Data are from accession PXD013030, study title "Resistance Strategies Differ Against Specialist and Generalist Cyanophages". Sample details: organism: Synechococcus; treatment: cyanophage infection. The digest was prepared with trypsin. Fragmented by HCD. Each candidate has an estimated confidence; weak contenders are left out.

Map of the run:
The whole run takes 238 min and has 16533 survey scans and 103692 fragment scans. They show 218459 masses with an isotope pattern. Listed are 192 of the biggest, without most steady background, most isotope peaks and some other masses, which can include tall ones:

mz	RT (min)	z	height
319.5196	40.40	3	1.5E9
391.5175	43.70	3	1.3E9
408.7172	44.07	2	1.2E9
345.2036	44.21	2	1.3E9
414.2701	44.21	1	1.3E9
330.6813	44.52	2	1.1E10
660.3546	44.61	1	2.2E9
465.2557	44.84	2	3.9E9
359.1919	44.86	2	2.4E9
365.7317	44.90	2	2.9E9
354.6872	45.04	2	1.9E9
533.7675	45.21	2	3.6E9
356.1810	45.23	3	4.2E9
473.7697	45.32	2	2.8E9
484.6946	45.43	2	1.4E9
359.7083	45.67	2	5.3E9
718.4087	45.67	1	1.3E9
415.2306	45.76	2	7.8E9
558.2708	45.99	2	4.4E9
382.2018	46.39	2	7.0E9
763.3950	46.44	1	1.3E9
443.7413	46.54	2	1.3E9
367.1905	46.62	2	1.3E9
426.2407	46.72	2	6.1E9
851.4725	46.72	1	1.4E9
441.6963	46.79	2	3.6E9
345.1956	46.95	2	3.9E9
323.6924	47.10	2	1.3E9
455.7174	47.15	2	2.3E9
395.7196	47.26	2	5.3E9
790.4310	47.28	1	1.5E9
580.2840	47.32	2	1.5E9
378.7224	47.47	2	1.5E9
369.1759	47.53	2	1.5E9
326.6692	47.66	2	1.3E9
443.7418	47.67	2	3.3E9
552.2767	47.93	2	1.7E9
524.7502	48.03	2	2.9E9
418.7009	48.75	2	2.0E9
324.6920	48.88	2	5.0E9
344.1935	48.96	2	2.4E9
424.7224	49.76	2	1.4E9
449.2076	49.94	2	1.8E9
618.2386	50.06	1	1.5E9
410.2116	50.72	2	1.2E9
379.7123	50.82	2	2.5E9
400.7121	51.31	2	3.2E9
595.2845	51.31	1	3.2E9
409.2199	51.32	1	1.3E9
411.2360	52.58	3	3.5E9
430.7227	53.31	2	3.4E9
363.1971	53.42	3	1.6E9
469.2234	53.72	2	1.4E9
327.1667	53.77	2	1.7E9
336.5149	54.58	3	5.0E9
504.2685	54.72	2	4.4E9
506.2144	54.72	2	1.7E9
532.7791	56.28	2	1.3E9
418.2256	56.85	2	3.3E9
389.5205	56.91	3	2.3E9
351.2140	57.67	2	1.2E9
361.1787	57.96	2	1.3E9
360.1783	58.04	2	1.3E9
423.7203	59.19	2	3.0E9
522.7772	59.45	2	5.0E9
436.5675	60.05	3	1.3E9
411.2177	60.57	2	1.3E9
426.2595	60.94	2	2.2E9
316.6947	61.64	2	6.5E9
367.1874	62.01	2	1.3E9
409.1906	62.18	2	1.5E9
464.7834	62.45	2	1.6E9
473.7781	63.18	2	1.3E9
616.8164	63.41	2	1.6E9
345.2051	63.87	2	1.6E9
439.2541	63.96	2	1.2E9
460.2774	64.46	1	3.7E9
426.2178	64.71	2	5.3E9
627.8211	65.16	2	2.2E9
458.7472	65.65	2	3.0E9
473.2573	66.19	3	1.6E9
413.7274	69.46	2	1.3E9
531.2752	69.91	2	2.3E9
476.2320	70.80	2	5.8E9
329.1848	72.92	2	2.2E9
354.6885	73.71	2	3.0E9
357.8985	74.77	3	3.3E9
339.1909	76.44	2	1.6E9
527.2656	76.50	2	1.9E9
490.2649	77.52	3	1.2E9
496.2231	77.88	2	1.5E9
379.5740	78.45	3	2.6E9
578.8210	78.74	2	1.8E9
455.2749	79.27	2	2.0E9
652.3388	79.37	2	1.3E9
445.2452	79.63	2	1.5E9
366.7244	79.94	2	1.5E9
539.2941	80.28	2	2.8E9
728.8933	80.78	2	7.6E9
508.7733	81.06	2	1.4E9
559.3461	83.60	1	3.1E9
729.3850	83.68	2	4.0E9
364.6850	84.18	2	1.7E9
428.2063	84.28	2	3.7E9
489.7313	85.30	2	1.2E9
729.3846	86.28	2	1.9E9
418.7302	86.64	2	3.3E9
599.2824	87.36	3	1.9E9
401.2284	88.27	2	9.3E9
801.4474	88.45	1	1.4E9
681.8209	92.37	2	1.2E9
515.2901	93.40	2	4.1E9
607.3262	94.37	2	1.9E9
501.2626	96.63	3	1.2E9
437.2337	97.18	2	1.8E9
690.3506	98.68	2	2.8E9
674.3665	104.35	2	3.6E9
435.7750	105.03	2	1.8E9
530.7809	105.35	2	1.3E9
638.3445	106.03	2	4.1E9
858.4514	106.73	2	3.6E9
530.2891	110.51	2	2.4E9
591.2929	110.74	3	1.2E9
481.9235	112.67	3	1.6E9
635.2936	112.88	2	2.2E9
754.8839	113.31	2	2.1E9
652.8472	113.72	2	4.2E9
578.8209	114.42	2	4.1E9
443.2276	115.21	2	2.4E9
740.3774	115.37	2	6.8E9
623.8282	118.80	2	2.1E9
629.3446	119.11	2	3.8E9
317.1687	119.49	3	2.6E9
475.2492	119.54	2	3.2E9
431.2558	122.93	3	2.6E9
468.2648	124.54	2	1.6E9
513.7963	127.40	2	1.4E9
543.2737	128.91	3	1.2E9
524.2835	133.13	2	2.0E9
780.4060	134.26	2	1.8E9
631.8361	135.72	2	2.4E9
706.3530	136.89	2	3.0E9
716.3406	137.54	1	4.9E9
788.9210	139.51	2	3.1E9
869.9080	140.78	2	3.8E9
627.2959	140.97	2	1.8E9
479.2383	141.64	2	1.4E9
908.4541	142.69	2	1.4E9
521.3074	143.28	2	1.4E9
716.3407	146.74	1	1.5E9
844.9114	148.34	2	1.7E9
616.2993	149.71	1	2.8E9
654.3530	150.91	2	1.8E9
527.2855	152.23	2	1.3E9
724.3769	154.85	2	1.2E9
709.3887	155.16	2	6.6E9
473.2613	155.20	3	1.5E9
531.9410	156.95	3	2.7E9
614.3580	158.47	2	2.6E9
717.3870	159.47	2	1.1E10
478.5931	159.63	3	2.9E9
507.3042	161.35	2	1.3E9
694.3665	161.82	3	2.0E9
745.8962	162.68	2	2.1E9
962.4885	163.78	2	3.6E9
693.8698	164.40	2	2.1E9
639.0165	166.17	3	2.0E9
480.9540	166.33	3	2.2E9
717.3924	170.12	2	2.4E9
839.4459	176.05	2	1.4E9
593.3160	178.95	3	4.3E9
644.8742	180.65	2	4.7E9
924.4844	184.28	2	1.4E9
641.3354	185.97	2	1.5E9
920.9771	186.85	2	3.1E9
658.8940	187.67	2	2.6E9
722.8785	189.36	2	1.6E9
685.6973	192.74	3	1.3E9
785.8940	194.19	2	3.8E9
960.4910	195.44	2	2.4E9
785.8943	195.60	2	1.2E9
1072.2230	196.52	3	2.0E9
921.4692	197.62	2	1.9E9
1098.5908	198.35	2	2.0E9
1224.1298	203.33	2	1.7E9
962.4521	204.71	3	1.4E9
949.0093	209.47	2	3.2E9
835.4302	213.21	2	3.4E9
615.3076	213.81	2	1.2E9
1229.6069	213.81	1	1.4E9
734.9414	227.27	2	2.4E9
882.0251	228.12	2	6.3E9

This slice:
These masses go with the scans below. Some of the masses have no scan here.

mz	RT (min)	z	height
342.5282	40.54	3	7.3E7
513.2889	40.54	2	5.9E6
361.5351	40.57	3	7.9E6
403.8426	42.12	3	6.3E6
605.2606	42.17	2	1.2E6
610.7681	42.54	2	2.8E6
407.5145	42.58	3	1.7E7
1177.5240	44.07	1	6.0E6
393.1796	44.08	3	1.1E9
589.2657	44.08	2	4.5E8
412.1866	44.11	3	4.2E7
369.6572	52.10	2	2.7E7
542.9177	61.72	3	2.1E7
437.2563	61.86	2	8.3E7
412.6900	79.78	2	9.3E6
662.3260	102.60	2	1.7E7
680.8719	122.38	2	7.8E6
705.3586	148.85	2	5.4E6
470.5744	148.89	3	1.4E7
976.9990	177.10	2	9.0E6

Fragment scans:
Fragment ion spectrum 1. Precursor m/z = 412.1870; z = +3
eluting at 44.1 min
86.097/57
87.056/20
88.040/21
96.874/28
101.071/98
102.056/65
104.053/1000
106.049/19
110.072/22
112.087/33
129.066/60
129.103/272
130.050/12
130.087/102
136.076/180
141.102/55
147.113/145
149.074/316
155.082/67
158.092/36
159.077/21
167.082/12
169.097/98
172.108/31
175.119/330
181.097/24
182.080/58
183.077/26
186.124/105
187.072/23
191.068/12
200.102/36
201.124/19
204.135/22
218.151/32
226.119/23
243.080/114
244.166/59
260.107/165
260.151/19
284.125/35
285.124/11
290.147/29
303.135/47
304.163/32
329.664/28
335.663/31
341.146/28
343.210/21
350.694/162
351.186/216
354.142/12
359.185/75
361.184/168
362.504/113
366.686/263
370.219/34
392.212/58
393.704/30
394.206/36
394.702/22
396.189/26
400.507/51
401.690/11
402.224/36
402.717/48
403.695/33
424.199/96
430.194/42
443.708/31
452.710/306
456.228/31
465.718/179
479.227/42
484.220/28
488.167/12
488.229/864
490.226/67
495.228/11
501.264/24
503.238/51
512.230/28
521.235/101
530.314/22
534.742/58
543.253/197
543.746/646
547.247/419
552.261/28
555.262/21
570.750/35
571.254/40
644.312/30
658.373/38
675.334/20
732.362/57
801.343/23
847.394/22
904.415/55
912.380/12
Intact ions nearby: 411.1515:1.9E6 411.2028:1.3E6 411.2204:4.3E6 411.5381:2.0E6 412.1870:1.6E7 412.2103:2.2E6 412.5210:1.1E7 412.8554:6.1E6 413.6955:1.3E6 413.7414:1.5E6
Assignment: MQAGDK[+57.0215]GEADR
Assignment confidence: 0.75
Annotated peaks: 104.053 Imm-M, 488.229 y9^2, 543.746 y10-17^2, 547.247 y5, 175.119 y1, 452.710 y8^2, 366.686 y6^2, 543.253 y10-18^2, 361.184 y3, 260.107 b2, 243.080 b2-17, 101.071 Imm-Q, 424.199 y7^2, 490.226 y4, 102.056 Imm-E, 129.066 internal AG, 732.362 y6, 904.415 y8, 479.227 y9-18^2, 158.092 y1-17, 200.102 internal QA, 112.087 Imm-R-17, 443.708 y8-18^2, 172.108 internal QA-28, 290.147 y2, 552.261 y10^2, 181.097 y3^2, 187.072 internal GE, 847.394 y7, 159.077 internal GE-28, 88.040 Imm-D

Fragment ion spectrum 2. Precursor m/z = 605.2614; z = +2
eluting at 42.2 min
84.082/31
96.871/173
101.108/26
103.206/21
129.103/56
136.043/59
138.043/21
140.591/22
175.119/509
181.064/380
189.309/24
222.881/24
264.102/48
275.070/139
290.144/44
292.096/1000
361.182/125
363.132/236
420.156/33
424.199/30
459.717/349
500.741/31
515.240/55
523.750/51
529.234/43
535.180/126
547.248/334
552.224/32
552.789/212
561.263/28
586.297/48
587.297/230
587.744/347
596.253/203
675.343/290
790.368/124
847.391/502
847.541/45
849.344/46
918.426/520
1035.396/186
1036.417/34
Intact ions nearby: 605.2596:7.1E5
Assignment: M[+31.9898]QAGDKGEADR
Assignment confidence: 0.90
Annotated peaks: 292.096 b2, 918.426 y9, 175.119 y1, 847.391 y8, 459.717 y9^2, 547.248 y5, 675.343 y6, 363.132 b3, 596.253 p-18^2, 1035.396 b10, 275.070 b2-17, 535.180 b5, 361.182 y3, 790.368 y7, 136.043 a1, 515.240 y10-17^2, 523.750 y10^2, 264.102 a2, 849.344 b8, 290.144 y2, 529.234 y5-18, 420.156 b4, 84.082 Imm-K-17, 424.199 y8^2, 101.108 Imm-K

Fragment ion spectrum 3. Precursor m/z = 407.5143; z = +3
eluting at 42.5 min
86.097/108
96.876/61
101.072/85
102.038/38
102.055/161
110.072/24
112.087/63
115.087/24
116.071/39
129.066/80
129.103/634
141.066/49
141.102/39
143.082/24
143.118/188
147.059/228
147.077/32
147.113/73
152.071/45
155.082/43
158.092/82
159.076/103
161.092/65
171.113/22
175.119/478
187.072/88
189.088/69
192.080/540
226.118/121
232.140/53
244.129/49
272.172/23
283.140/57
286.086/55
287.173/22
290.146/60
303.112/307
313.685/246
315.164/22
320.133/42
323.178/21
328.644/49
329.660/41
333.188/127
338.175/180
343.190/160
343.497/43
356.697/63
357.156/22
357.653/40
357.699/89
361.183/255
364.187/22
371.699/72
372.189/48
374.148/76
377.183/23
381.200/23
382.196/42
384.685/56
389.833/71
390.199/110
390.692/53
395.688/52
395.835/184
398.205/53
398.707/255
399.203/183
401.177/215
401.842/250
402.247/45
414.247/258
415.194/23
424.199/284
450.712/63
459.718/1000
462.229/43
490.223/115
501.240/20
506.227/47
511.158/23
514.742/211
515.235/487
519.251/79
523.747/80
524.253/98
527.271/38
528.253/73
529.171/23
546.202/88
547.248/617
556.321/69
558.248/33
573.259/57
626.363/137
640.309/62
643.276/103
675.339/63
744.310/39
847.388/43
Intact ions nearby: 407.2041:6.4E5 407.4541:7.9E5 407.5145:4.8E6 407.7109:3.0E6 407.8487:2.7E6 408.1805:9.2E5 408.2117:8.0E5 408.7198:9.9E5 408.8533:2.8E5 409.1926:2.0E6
Relative to scan 2, the neutral mass is about 11.01 Da heavier. The peaks in common include scan 2's y2, y3, y5, y6, y8, y8^2, y9^2 and y10^2. Shifted by that mass: that scan's b2 to 303.112, b3 to 374.148, b5 to 546.202.
Assignment: [+43.0058]-MQAGDKGEADR
Assignment confidence: 0.85
Annotated peaks: 459.718 y9^2, 547.248 y5, 515.235 y10-17^2, 175.119 y1, 303.112 b2, 424.199 y8^2, 361.183 y3, 401.842 p-17^3, 147.059 a1, 514.742 y10-18^2, 338.175 y6^2, 102.055 Imm-E, 490.223 y4, 159.076 internal GE-28, 524.253 y10^2 M+1, 546.202 b5, 187.072 internal GE, 101.072 Imm-Q, 158.092 y1-17, 523.747 y10^2, 129.066 internal AG, 374.148 b3, 675.339 y6, 450.712 y9-18^2, 112.087 Imm-R-17, 290.146 y2, 286.086 b2-17, 395.688 y7^2, 244.129 internal DK, 328.644 b6-18^2, 372.189 internal AGDK, 847.388 y8, 329.660 y6-17^2, 415.194 y8-18^2, 529.171 b5-17, 357.156 b7-18^2, 315.164 internal KGE

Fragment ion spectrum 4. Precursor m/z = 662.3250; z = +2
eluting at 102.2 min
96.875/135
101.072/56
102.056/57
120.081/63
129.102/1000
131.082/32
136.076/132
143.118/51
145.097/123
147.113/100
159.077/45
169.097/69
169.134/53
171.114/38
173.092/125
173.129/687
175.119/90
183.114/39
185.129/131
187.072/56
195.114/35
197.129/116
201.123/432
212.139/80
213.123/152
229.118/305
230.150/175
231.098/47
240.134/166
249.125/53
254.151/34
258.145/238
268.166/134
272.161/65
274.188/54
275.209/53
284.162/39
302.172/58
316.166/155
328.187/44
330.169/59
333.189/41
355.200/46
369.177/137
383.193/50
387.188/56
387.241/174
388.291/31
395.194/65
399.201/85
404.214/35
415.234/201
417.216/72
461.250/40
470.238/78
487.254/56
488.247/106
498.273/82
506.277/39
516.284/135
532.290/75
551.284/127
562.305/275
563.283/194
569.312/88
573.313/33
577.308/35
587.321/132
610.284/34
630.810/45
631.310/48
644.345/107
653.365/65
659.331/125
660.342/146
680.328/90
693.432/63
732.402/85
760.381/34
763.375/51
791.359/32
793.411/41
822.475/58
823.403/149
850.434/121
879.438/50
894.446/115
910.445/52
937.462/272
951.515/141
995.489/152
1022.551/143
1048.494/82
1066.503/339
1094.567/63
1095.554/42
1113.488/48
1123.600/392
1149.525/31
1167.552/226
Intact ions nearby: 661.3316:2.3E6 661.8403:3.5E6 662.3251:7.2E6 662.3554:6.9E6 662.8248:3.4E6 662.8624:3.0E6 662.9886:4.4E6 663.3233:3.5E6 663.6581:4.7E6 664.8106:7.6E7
Assignment: [+57.0215]-VTESGLEFQEK
Assignment confidence: 0.85
Annotated peaks: 129.102 a1, 1066.503 y9, 937.462 y8, 258.145 b2, 1167.552 y10, 230.150 a2, 240.134 b2-18, 369.177 b3-18, 551.284 y4, 850.434 y7, 147.113 y1, 680.328 y5, 1048.494 b9, 120.081 Imm-F, 102.056 Imm-E, 387.188 b3, 101.072 Imm-Q, 793.411 y6, 404.214 y3

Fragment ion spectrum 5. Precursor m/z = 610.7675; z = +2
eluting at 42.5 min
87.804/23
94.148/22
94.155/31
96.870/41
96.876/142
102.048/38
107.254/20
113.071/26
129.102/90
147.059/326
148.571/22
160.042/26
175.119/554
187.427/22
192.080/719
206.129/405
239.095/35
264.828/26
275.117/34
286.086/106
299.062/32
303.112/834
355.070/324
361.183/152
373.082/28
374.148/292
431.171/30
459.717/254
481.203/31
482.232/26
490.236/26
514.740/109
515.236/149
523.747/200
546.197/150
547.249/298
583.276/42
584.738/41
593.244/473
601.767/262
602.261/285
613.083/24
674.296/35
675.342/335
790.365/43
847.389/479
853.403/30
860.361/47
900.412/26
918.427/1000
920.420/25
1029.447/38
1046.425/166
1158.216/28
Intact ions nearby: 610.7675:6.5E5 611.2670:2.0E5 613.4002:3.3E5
Same neutral mass as scan 3, in a different charge state and at about the same time. Shared peaks include scan 3's b5, y1, y3, y5, y6, y8, y9^2 and y10^2.
Assignment: [+43.0058]-MQAGDKGEADR
Assignment confidence: 0.85
Annotated peaks: 918.427 y9, 303.112 b2, 175.119 y1, 847.389 y8, 675.342 y6, 147.059 a1, 547.249 y5, 374.148 b3, 602.261 p-17^2, 601.767 p-18^2, 459.717 y9^2, 523.747 y10^2, 1046.425 b10, 361.183 y3, 546.197 b5, 515.236 y10-17^2, 514.740 y10-18^2, 286.086 b2-17, 860.361 b8, 790.365 y7, 674.296 b6, 275.117 a2, 431.171 b4, 900.412 y9-18

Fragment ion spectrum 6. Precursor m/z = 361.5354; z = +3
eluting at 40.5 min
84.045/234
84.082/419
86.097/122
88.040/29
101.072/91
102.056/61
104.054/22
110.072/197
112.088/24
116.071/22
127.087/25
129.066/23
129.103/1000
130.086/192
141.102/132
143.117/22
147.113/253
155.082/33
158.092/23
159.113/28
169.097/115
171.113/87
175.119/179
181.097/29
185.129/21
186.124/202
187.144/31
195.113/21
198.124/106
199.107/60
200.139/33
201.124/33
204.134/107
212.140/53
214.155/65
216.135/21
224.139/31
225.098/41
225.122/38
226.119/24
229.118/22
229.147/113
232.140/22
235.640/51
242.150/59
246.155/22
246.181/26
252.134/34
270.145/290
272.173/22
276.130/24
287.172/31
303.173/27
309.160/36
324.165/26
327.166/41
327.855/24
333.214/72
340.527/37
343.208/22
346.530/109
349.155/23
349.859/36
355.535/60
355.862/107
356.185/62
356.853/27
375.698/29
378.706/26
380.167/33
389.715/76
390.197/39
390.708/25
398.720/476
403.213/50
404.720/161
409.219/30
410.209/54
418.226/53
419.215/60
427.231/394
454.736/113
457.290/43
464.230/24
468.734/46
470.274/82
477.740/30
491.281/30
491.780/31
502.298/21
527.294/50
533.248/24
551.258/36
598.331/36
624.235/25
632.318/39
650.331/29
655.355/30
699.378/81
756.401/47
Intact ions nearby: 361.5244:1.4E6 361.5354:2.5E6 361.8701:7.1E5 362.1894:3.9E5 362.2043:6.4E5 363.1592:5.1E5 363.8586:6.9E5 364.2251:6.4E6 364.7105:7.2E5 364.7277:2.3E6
Assignment: TK[+57.0215]PTQHSVK
Assignment confidence: 0.65
Lower-ranked matches: TKPTQH[+57.0215]SVK (prob. 0.05)
Annotated peaks, taking the likeliest candidate: 129.103 y1-18, 398.720 y7^2, 84.082 Imm-K-17, 270.145 b2-17, 147.113 y1, 84.045 Imm-Q-17, 110.072 Imm-H, 130.086 y1-17, 355.862 p-17^3, 101.072 Imm-Q, 470.274 y4, 699.378 y6, 389.715 y7-18^2, 333.214 y3, 355.535 p-18^3, 419.215 b7^2, 410.209 b7-18^2, 235.640 y4^2, 327.166 internal PTQ, 551.258 internal PTQHS, 598.331 y5, 287.172 b2, 491.780 y8^2 M+1, 491.281 y8^2, 375.698 b6^2, 650.331 internal PTQHSV, 324.165 internal HSV, 246.181 y2, 327.855 y8^3

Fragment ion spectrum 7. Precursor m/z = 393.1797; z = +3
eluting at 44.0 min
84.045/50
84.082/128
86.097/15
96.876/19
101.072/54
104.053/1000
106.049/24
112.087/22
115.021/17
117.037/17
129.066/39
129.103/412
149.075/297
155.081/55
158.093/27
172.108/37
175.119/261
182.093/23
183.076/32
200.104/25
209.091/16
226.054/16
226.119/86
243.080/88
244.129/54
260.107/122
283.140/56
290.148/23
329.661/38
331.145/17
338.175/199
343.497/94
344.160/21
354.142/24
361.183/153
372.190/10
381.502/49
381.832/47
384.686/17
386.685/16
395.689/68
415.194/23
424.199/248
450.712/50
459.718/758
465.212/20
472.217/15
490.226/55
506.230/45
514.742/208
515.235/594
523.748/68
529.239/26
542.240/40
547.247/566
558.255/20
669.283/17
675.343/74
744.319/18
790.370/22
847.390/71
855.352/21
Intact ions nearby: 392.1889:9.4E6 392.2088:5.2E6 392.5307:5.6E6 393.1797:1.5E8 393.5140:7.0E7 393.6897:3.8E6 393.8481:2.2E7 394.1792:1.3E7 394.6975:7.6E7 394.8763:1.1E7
Against scan 2, this peptide measures about 31.99 Da lighter. Recurring here: scan 2's y3, y5, y6, y7, y8, y8^2, y9^2 and y10^2. Moved by the same mass: scan 2's b2 to 260.107, b3 to 331.145.
Assignment: MQAGDKGEADR
Assignment confidence: 0.99
Annotated peaks: 104.053 Imm-M, 459.718 y9^2, 515.235 y10-17^2, 547.247 y5, 175.119 y1, 424.199 y8^2, 514.742 y10-18^2, 338.175 y6^2, 361.183 y3, 84.082 Imm-K-17, 260.107 b2, 243.080 b2-17, 675.343 y6, 847.390 y8, 523.748 y10^2, 395.689 y7^2, 490.226 y4, 244.129 internal DK, 101.072 Imm-Q, 450.712 y9-18^2, 84.045 Imm-E-18, 129.066 internal AG, 329.661 y6-17^2, 172.108 internal QA-28, 158.093 y1-17, 529.239 y5-18, 200.104 internal QA, 290.148 y2, 415.194 y8-18^2, 790.370 y7, 112.087 Imm-R-17, 344.160 y3-17, 331.145 b3, 386.685 y7-18^2, 472.217 y4-18, 372.190 internal AGDK

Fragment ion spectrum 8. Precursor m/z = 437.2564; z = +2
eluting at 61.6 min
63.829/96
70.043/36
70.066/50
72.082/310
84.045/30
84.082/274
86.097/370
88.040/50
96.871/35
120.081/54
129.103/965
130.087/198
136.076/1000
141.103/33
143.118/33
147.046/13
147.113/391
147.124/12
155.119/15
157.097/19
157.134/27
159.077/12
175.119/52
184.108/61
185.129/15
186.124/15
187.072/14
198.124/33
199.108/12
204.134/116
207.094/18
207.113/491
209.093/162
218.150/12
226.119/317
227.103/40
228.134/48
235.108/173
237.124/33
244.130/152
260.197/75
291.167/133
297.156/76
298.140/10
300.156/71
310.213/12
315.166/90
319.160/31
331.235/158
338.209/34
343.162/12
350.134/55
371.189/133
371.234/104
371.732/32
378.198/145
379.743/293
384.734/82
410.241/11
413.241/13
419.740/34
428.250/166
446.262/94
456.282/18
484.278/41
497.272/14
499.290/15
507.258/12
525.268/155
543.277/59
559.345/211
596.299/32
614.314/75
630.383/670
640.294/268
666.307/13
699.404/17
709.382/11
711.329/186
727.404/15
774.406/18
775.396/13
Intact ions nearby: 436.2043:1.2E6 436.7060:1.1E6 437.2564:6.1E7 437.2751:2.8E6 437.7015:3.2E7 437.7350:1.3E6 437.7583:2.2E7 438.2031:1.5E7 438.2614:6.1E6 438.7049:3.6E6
Assignment: DKALDAIK
Assignment confidence: 0.99
Annotated peaks: 129.103 y1-18, 630.383 y6, 147.113 y1, 86.097 Imm-L/I, 226.119 b2-18, 379.743 y7^2, 84.082 Imm-K-17, 559.345 y5, 130.087 y1-17, 428.250 b4, 331.235 y3, 525.268 b5-18, 244.130 b2, 446.262 y4, 315.166 b3, 297.156 b3-18, 260.197 y2, 614.314 b6, 300.156 internal ALD, 543.277 b5, 88.040 a1, 227.103 b2-17, 596.299 b6-18, 157.134 internal AL-28, 699.404 a7, 185.129 internal AL, 727.404 b7, 187.072 internal DA, 413.241 internal LDAI, 159.077 internal DA-28, 410.241 b4-18, 709.382 b7-18, 298.140 b3-17

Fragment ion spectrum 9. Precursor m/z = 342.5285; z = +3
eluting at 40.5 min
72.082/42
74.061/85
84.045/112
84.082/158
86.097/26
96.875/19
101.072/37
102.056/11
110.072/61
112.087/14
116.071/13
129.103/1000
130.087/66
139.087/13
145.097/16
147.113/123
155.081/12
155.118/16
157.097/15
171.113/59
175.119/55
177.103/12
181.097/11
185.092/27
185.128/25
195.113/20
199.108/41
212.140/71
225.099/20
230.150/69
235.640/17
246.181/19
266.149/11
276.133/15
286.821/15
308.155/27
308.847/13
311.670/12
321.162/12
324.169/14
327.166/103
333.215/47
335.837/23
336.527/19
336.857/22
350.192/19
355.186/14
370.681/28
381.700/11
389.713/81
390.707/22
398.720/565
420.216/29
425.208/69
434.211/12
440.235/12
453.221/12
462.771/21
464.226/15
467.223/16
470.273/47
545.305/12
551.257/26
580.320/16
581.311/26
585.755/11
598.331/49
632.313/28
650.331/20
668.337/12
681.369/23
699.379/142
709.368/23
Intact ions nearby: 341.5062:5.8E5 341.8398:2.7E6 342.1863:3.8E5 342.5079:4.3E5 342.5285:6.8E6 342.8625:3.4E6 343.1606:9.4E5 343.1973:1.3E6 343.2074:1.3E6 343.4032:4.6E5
Assignment: TKPTQHSVK
Assignment confidence: 0.99
Annotated peaks: 129.103 y1-18, 398.720 y7^2, 84.082 Imm-K-17, 699.379 y6, 147.113 y1, 84.045 Imm-Q-17, 327.166 internal PTQ, 74.061 y1^2, 389.713 y7-18^2, 212.140 b2-18, 230.150 b2, 130.087 y1-17, 110.072 Imm-H, 171.113 internal PT-28, 598.331 y5, 333.215 y3, 470.273 y4, 72.082 Imm-V, 199.108 internal PT, 101.072 Imm-Q, 581.311 y5-17, 551.257 internal PTQHS, 681.369 y6-18, 390.707 b7^2, 336.857 p-17^3, 462.771 y8^2, 225.099 internal HS, 246.181 y2, 336.527 p-18^3, 350.192 y6^2, 235.640 y4^2, 580.320 y5-18, 464.226 internal PTQH, 324.169 internal HSV, 308.847 y8^3, 440.235 b8^2, 266.149 y7^3, 181.097 internal PT-18, 381.700 b7-18^2

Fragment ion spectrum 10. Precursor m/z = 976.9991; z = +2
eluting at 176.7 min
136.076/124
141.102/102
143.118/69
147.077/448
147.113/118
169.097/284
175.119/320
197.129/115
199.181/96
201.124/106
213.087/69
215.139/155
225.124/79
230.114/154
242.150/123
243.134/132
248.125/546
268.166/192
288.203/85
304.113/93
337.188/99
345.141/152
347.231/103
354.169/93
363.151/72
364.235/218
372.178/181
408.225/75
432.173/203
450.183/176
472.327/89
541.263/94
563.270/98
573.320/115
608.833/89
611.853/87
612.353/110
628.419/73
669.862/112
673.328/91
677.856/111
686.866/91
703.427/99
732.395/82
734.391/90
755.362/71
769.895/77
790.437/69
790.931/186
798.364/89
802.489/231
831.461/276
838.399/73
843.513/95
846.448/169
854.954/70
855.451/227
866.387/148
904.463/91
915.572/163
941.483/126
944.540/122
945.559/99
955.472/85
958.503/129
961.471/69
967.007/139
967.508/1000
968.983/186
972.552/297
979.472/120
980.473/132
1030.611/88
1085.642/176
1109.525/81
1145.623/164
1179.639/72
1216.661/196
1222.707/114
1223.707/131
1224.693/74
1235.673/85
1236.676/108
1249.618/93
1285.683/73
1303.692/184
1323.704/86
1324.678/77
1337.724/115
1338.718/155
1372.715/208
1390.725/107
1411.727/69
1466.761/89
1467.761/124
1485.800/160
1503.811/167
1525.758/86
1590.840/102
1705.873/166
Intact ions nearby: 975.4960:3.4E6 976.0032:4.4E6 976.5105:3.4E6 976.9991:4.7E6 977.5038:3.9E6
Assignment: LLHPELVIDDASSLSDTQ
Assignment confidence: 0.99
Annotated peaks: 248.125 y2, 147.077 y1, 802.489 b7, 364.235 b3, 1372.715 b13-18, 432.173 y4-18, 1216.661 b11, 1303.692 b12, 450.183 y4, 1503.811 b14, 1705.873 b16, 1145.623 b10, 915.572 b8, 1485.800 b14-18, 230.114 y2-18, 345.141 y3-18, 573.320 b10^2, 1390.725 b13, 1590.840 b15, 563.270 y5, 199.181 a2, 304.113 internal SDT, 686.866 b13-18^2, 608.833 b11^2, 1285.683 b12-18, 363.151 y3

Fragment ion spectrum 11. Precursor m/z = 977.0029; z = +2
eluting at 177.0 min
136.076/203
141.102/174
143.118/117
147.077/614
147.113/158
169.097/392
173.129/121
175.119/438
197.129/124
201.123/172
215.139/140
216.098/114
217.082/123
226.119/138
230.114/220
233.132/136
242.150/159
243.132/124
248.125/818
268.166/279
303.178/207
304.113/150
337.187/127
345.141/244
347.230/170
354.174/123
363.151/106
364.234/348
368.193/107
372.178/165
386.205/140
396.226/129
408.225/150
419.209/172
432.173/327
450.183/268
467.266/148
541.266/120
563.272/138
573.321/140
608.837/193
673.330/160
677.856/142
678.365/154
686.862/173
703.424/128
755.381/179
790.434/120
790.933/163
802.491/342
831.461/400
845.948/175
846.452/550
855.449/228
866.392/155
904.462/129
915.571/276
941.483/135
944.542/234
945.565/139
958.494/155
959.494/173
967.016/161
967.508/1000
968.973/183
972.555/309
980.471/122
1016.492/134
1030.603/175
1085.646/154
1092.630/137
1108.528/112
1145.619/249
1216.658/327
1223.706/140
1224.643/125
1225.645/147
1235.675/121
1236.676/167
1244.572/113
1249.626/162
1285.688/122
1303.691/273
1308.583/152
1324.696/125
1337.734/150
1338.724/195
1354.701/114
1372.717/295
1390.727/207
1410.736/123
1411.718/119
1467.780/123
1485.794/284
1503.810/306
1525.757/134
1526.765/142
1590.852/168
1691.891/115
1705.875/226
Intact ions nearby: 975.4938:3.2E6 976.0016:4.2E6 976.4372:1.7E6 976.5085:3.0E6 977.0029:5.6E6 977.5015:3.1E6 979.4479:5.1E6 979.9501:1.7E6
The same precursor as scan 10 and at about the same time. Recurring here: that scan's b14, b15, b16, y1, y2, y3, y4 and y5.
Assignment: LLHPELVIDDASSLSDTQ
Assignment confidence: 0.90
Annotated peaks: 248.125 y2, 147.077 y1, 364.234 b3, 802.491 b7, 1216.658 b11, 432.173 y4-18, 1503.810 b14, 1372.717 b13-18, 1485.794 b14-18, 915.571 b8, 1303.691 b12, 450.183 y4, 1145.619 b10, 345.141 y3-18, 1705.875 b16, 230.114 y2-18, 1390.727 b13, 608.837 b11^2, 1030.603 b9, 686.862 b13-18^2, 1590.852 b15, 304.113 internal SDT, 573.321 b10^2, 563.272 y5, 703.424 b6, 1285.688 b12-18, 363.151 y3

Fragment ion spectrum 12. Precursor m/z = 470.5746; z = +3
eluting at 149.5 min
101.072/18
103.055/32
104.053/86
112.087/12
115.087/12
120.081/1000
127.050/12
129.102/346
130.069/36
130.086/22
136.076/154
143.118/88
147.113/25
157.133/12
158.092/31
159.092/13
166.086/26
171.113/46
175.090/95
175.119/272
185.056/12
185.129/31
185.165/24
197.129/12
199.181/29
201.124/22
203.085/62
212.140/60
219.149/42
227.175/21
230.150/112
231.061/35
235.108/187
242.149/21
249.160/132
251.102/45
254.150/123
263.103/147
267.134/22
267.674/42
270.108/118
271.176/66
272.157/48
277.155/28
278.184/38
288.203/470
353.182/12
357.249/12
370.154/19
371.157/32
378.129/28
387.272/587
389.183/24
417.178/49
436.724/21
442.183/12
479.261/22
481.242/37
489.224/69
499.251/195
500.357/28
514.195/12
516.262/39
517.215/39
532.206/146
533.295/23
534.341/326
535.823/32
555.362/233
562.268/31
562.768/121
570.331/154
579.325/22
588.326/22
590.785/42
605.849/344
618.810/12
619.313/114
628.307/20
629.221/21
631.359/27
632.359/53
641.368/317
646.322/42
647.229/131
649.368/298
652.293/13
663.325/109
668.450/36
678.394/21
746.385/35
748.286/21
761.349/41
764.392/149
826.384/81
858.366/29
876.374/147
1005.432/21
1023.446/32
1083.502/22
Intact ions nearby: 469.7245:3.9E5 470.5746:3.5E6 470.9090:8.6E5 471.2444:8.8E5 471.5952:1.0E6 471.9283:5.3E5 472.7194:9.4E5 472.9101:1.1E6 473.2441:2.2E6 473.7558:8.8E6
Assignment: KTPGDFDDFVLR
Assignment confidence: 0.99
Annotated peaks: 120.081 Imm-F, 387.272 y3, 288.203 y2, 534.341 y4, 649.368 y5, 175.119 y1, 499.251 b5, 235.108 internal DF-28, 764.392 y6, 876.374 b8, 263.103 internal DF, 532.206 internal PGDFD, 647.229 internal PGDFDD, 270.108 internal PGD, 230.150 b2, 271.176 y2-17, 212.140 b2-18, 417.178 internal PGDF, 267.674 y4^2, 590.785 y10^2, 646.322 b6, 761.349 b7, 481.242 b5-18, 746.385 y6-18, 231.061 internal DD, 1023.446 b9, 371.157 internal TPGD, 158.092 y1-17, 858.366 b8-18, 378.129 internal DFD, 631.359 y5-18, 1083.502 y9, 1005.432 b9-18, 628.307 b6-18, 112.087 Imm-R-17

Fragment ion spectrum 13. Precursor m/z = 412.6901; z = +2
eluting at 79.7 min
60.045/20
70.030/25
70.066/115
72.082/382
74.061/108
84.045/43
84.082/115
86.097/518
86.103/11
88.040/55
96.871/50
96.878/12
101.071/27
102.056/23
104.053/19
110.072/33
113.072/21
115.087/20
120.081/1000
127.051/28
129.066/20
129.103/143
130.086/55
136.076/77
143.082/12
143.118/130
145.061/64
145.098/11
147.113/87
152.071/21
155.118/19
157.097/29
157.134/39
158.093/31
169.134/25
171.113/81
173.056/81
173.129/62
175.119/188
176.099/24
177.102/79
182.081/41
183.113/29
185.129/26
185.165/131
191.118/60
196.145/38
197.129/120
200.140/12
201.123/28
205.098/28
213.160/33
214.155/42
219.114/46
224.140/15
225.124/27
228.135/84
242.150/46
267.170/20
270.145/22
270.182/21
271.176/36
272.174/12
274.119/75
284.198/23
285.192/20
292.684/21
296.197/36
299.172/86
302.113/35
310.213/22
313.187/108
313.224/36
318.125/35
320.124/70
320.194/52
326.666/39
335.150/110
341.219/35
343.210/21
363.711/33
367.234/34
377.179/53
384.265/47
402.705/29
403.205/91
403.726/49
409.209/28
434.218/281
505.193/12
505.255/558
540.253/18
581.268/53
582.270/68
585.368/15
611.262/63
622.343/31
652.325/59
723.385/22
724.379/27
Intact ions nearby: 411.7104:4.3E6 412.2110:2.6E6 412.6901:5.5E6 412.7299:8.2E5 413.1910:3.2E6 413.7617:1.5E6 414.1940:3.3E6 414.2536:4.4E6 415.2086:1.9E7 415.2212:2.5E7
Assignment: DGFAVC[+57.0215]R
Assignment confidence: 0.95
Annotated peaks: 120.081 Imm-F, 505.255 y4, 72.082 Imm-V, 434.218 y3, 175.119 y1, 143.118 internal AV-28, 335.150 y2, 173.056 b2, 171.113 internal AV, 177.102 internal GF-28, 320.124 b3, 145.061 a2, 191.118 internal FA-28, 652.325 y5, 88.040 a1, 219.114 internal FA, 326.666 y5^2, 302.113 b3-18, 318.125 y2-17, 158.093 y1-17, 205.098 internal GF

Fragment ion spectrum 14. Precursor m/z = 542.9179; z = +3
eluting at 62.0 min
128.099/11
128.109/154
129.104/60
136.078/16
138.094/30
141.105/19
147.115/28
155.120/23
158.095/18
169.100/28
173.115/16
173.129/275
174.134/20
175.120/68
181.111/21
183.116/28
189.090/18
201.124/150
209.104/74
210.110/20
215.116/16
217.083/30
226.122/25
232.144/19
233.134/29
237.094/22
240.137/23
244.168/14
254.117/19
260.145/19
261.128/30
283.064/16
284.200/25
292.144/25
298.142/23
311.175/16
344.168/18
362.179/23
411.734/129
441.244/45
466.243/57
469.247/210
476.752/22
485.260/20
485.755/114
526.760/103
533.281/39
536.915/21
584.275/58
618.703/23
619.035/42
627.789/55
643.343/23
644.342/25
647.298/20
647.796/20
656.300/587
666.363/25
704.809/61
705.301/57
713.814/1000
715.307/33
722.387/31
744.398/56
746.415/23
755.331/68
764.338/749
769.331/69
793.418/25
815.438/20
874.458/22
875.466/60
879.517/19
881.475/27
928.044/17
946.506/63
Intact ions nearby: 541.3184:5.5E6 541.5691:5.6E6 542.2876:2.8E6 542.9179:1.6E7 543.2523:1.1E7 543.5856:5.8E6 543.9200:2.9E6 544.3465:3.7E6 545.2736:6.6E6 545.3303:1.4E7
Assignment: VTDGSDDDRTVAYGR
Assignment confidence: 0.99
Annotated peaks: 713.814 y13^2, 764.338 y14^2, 656.300 y12^2, 173.129 a2, 469.247 y8^2, 201.124 b2, 411.734 y7^2, 526.760 y9^2, 755.331 y14-18^2, 175.120 y1, 704.809 y13-18^2, 584.275 y10^2, 705.301 y13-17^2, 466.243 y4, 627.789 y11^2, 217.083 internal TD, 183.116 b2-18, 666.363 y6, 298.142 b3-18, 536.915 p-18^3, 174.134 a2 M+1, 647.796 y12-18^2 M+1, 647.298 y12-18^2, 232.144 y2, 158.095 y1-17, 136.078 Imm-Y, 215.116 y2-17

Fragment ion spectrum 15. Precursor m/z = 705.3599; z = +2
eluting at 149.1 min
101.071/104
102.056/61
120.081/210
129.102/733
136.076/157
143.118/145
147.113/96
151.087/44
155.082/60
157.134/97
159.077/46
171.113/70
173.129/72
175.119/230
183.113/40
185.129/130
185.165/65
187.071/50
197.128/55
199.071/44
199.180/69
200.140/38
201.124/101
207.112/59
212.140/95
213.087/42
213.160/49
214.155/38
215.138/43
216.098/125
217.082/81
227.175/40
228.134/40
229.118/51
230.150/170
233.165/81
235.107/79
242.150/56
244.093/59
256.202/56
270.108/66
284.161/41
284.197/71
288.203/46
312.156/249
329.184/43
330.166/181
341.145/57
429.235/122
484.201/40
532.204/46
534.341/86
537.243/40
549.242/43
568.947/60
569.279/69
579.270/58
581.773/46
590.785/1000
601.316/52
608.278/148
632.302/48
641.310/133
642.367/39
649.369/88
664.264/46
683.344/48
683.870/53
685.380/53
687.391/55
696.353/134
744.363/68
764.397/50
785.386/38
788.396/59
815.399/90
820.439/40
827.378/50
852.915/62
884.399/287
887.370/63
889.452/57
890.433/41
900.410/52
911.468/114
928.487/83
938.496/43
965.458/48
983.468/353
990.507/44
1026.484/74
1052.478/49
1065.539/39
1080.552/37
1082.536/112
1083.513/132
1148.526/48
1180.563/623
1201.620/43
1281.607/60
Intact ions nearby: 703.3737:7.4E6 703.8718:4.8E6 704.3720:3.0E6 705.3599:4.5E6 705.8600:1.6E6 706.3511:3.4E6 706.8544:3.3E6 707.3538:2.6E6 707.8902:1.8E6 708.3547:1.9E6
The same neutral mass as scan 12, in a different charge state and at about the same time. Shared peaks include that scan's b2, y1, y2, y4, y5, y6, y9 and y10^2.
Assignment: KTPGDFDDFVLR
Assignment confidence: 0.99
Annotated peaks: 590.785 y10^2, 1180.563 y10, 175.119 y1, 120.081 Imm-F, 230.150 b2, 696.353 p-18^2, 641.310 y11^2, 1083.513 y9, 911.468 y7, 212.140 b2-18, 649.369 y5, 534.341 y4, 1026.484 y8, 270.108 internal PGD, 1281.607 y11, 764.397 y6, 632.302 y11-18^2, 288.203 y2, 532.204 internal PGDFD
Further peaks fit a co-eluting peptide: DTLVVGDDTFTTK, charge 2, m/z 706.35; its peaks: 147.113 y1, 217.082 b2, 330.166 b3, 429.235 b4, 827.378 y7, 884.399 y8, 983.468 y9, 1082.536 y10

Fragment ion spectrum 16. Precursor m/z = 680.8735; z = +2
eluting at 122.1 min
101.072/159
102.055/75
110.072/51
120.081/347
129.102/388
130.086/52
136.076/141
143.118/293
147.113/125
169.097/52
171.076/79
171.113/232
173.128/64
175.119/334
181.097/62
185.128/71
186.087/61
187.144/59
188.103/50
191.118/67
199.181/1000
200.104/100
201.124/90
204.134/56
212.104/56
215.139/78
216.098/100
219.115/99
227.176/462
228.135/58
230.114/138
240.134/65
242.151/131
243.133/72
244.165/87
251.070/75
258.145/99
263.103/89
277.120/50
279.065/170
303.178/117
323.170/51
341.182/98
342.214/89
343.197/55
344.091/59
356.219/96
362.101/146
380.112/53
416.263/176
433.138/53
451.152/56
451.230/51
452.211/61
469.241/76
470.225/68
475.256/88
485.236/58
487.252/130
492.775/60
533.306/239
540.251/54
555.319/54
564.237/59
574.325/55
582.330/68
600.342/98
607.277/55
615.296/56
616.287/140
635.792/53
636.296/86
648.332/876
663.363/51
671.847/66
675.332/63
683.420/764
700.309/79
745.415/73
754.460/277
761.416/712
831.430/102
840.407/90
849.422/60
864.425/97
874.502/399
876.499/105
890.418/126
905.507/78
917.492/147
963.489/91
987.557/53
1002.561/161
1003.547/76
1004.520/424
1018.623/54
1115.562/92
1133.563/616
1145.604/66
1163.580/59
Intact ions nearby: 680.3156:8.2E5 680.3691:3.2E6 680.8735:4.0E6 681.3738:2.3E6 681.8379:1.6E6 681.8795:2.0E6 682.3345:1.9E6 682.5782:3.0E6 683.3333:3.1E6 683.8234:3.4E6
Assignment: LGSTQLIN[+0.9840]GTISR
Assignment confidence: 0.99
Annotated peaks: 648.332 y6, 761.416 y7, 874.502 y8, 175.119 y1, 143.118 a2, 533.306 y5, 171.113 b2, 1002.561 y9, 101.072 Imm-Q, 487.252 b5, 258.145 b3, 600.342 b6, 341.182 b4-18, 469.241 b5-18, 470.225 b5-17, 582.330 b6-18, 240.134 b3-18, 492.775 y9-18^2, 343.197 internal TQL

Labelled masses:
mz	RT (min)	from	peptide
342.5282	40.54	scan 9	TKPTQHSVK
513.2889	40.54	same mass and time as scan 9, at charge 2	TKPTQHSVK
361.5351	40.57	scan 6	TK[+57.0215]PTQHSVK (uncertain)
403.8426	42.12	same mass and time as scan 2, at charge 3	M[+31.9898]QAGDKGEADR
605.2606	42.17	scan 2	M[+31.9898]QAGDKGEADR
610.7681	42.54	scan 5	[+43.0058]-MQAGDKGEADR
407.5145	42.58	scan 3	[+43.0058]-MQAGDKGEADR
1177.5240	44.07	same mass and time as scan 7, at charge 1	MQAGDKGEADR
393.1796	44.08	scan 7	MQAGDKGEADR
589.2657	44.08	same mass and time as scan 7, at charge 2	MQAGDKGEADR
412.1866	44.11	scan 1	MQAGDK[+57.0215]GEADR (uncertain)
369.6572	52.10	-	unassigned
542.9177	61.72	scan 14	VTDGSDDDRTVAYGR
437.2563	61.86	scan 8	DKALDAIK
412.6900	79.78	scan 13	DGFAVC[+57.0215]R
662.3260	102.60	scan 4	[+57.0215]-VTESGLEFQEK
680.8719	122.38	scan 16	LGSTQLIN[+0.9840]GTISR
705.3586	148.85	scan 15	KTPGDFDDFVLR
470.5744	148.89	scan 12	KTPGDFDDFVLR
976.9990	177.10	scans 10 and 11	LLHPELVIDDASSLSDTQ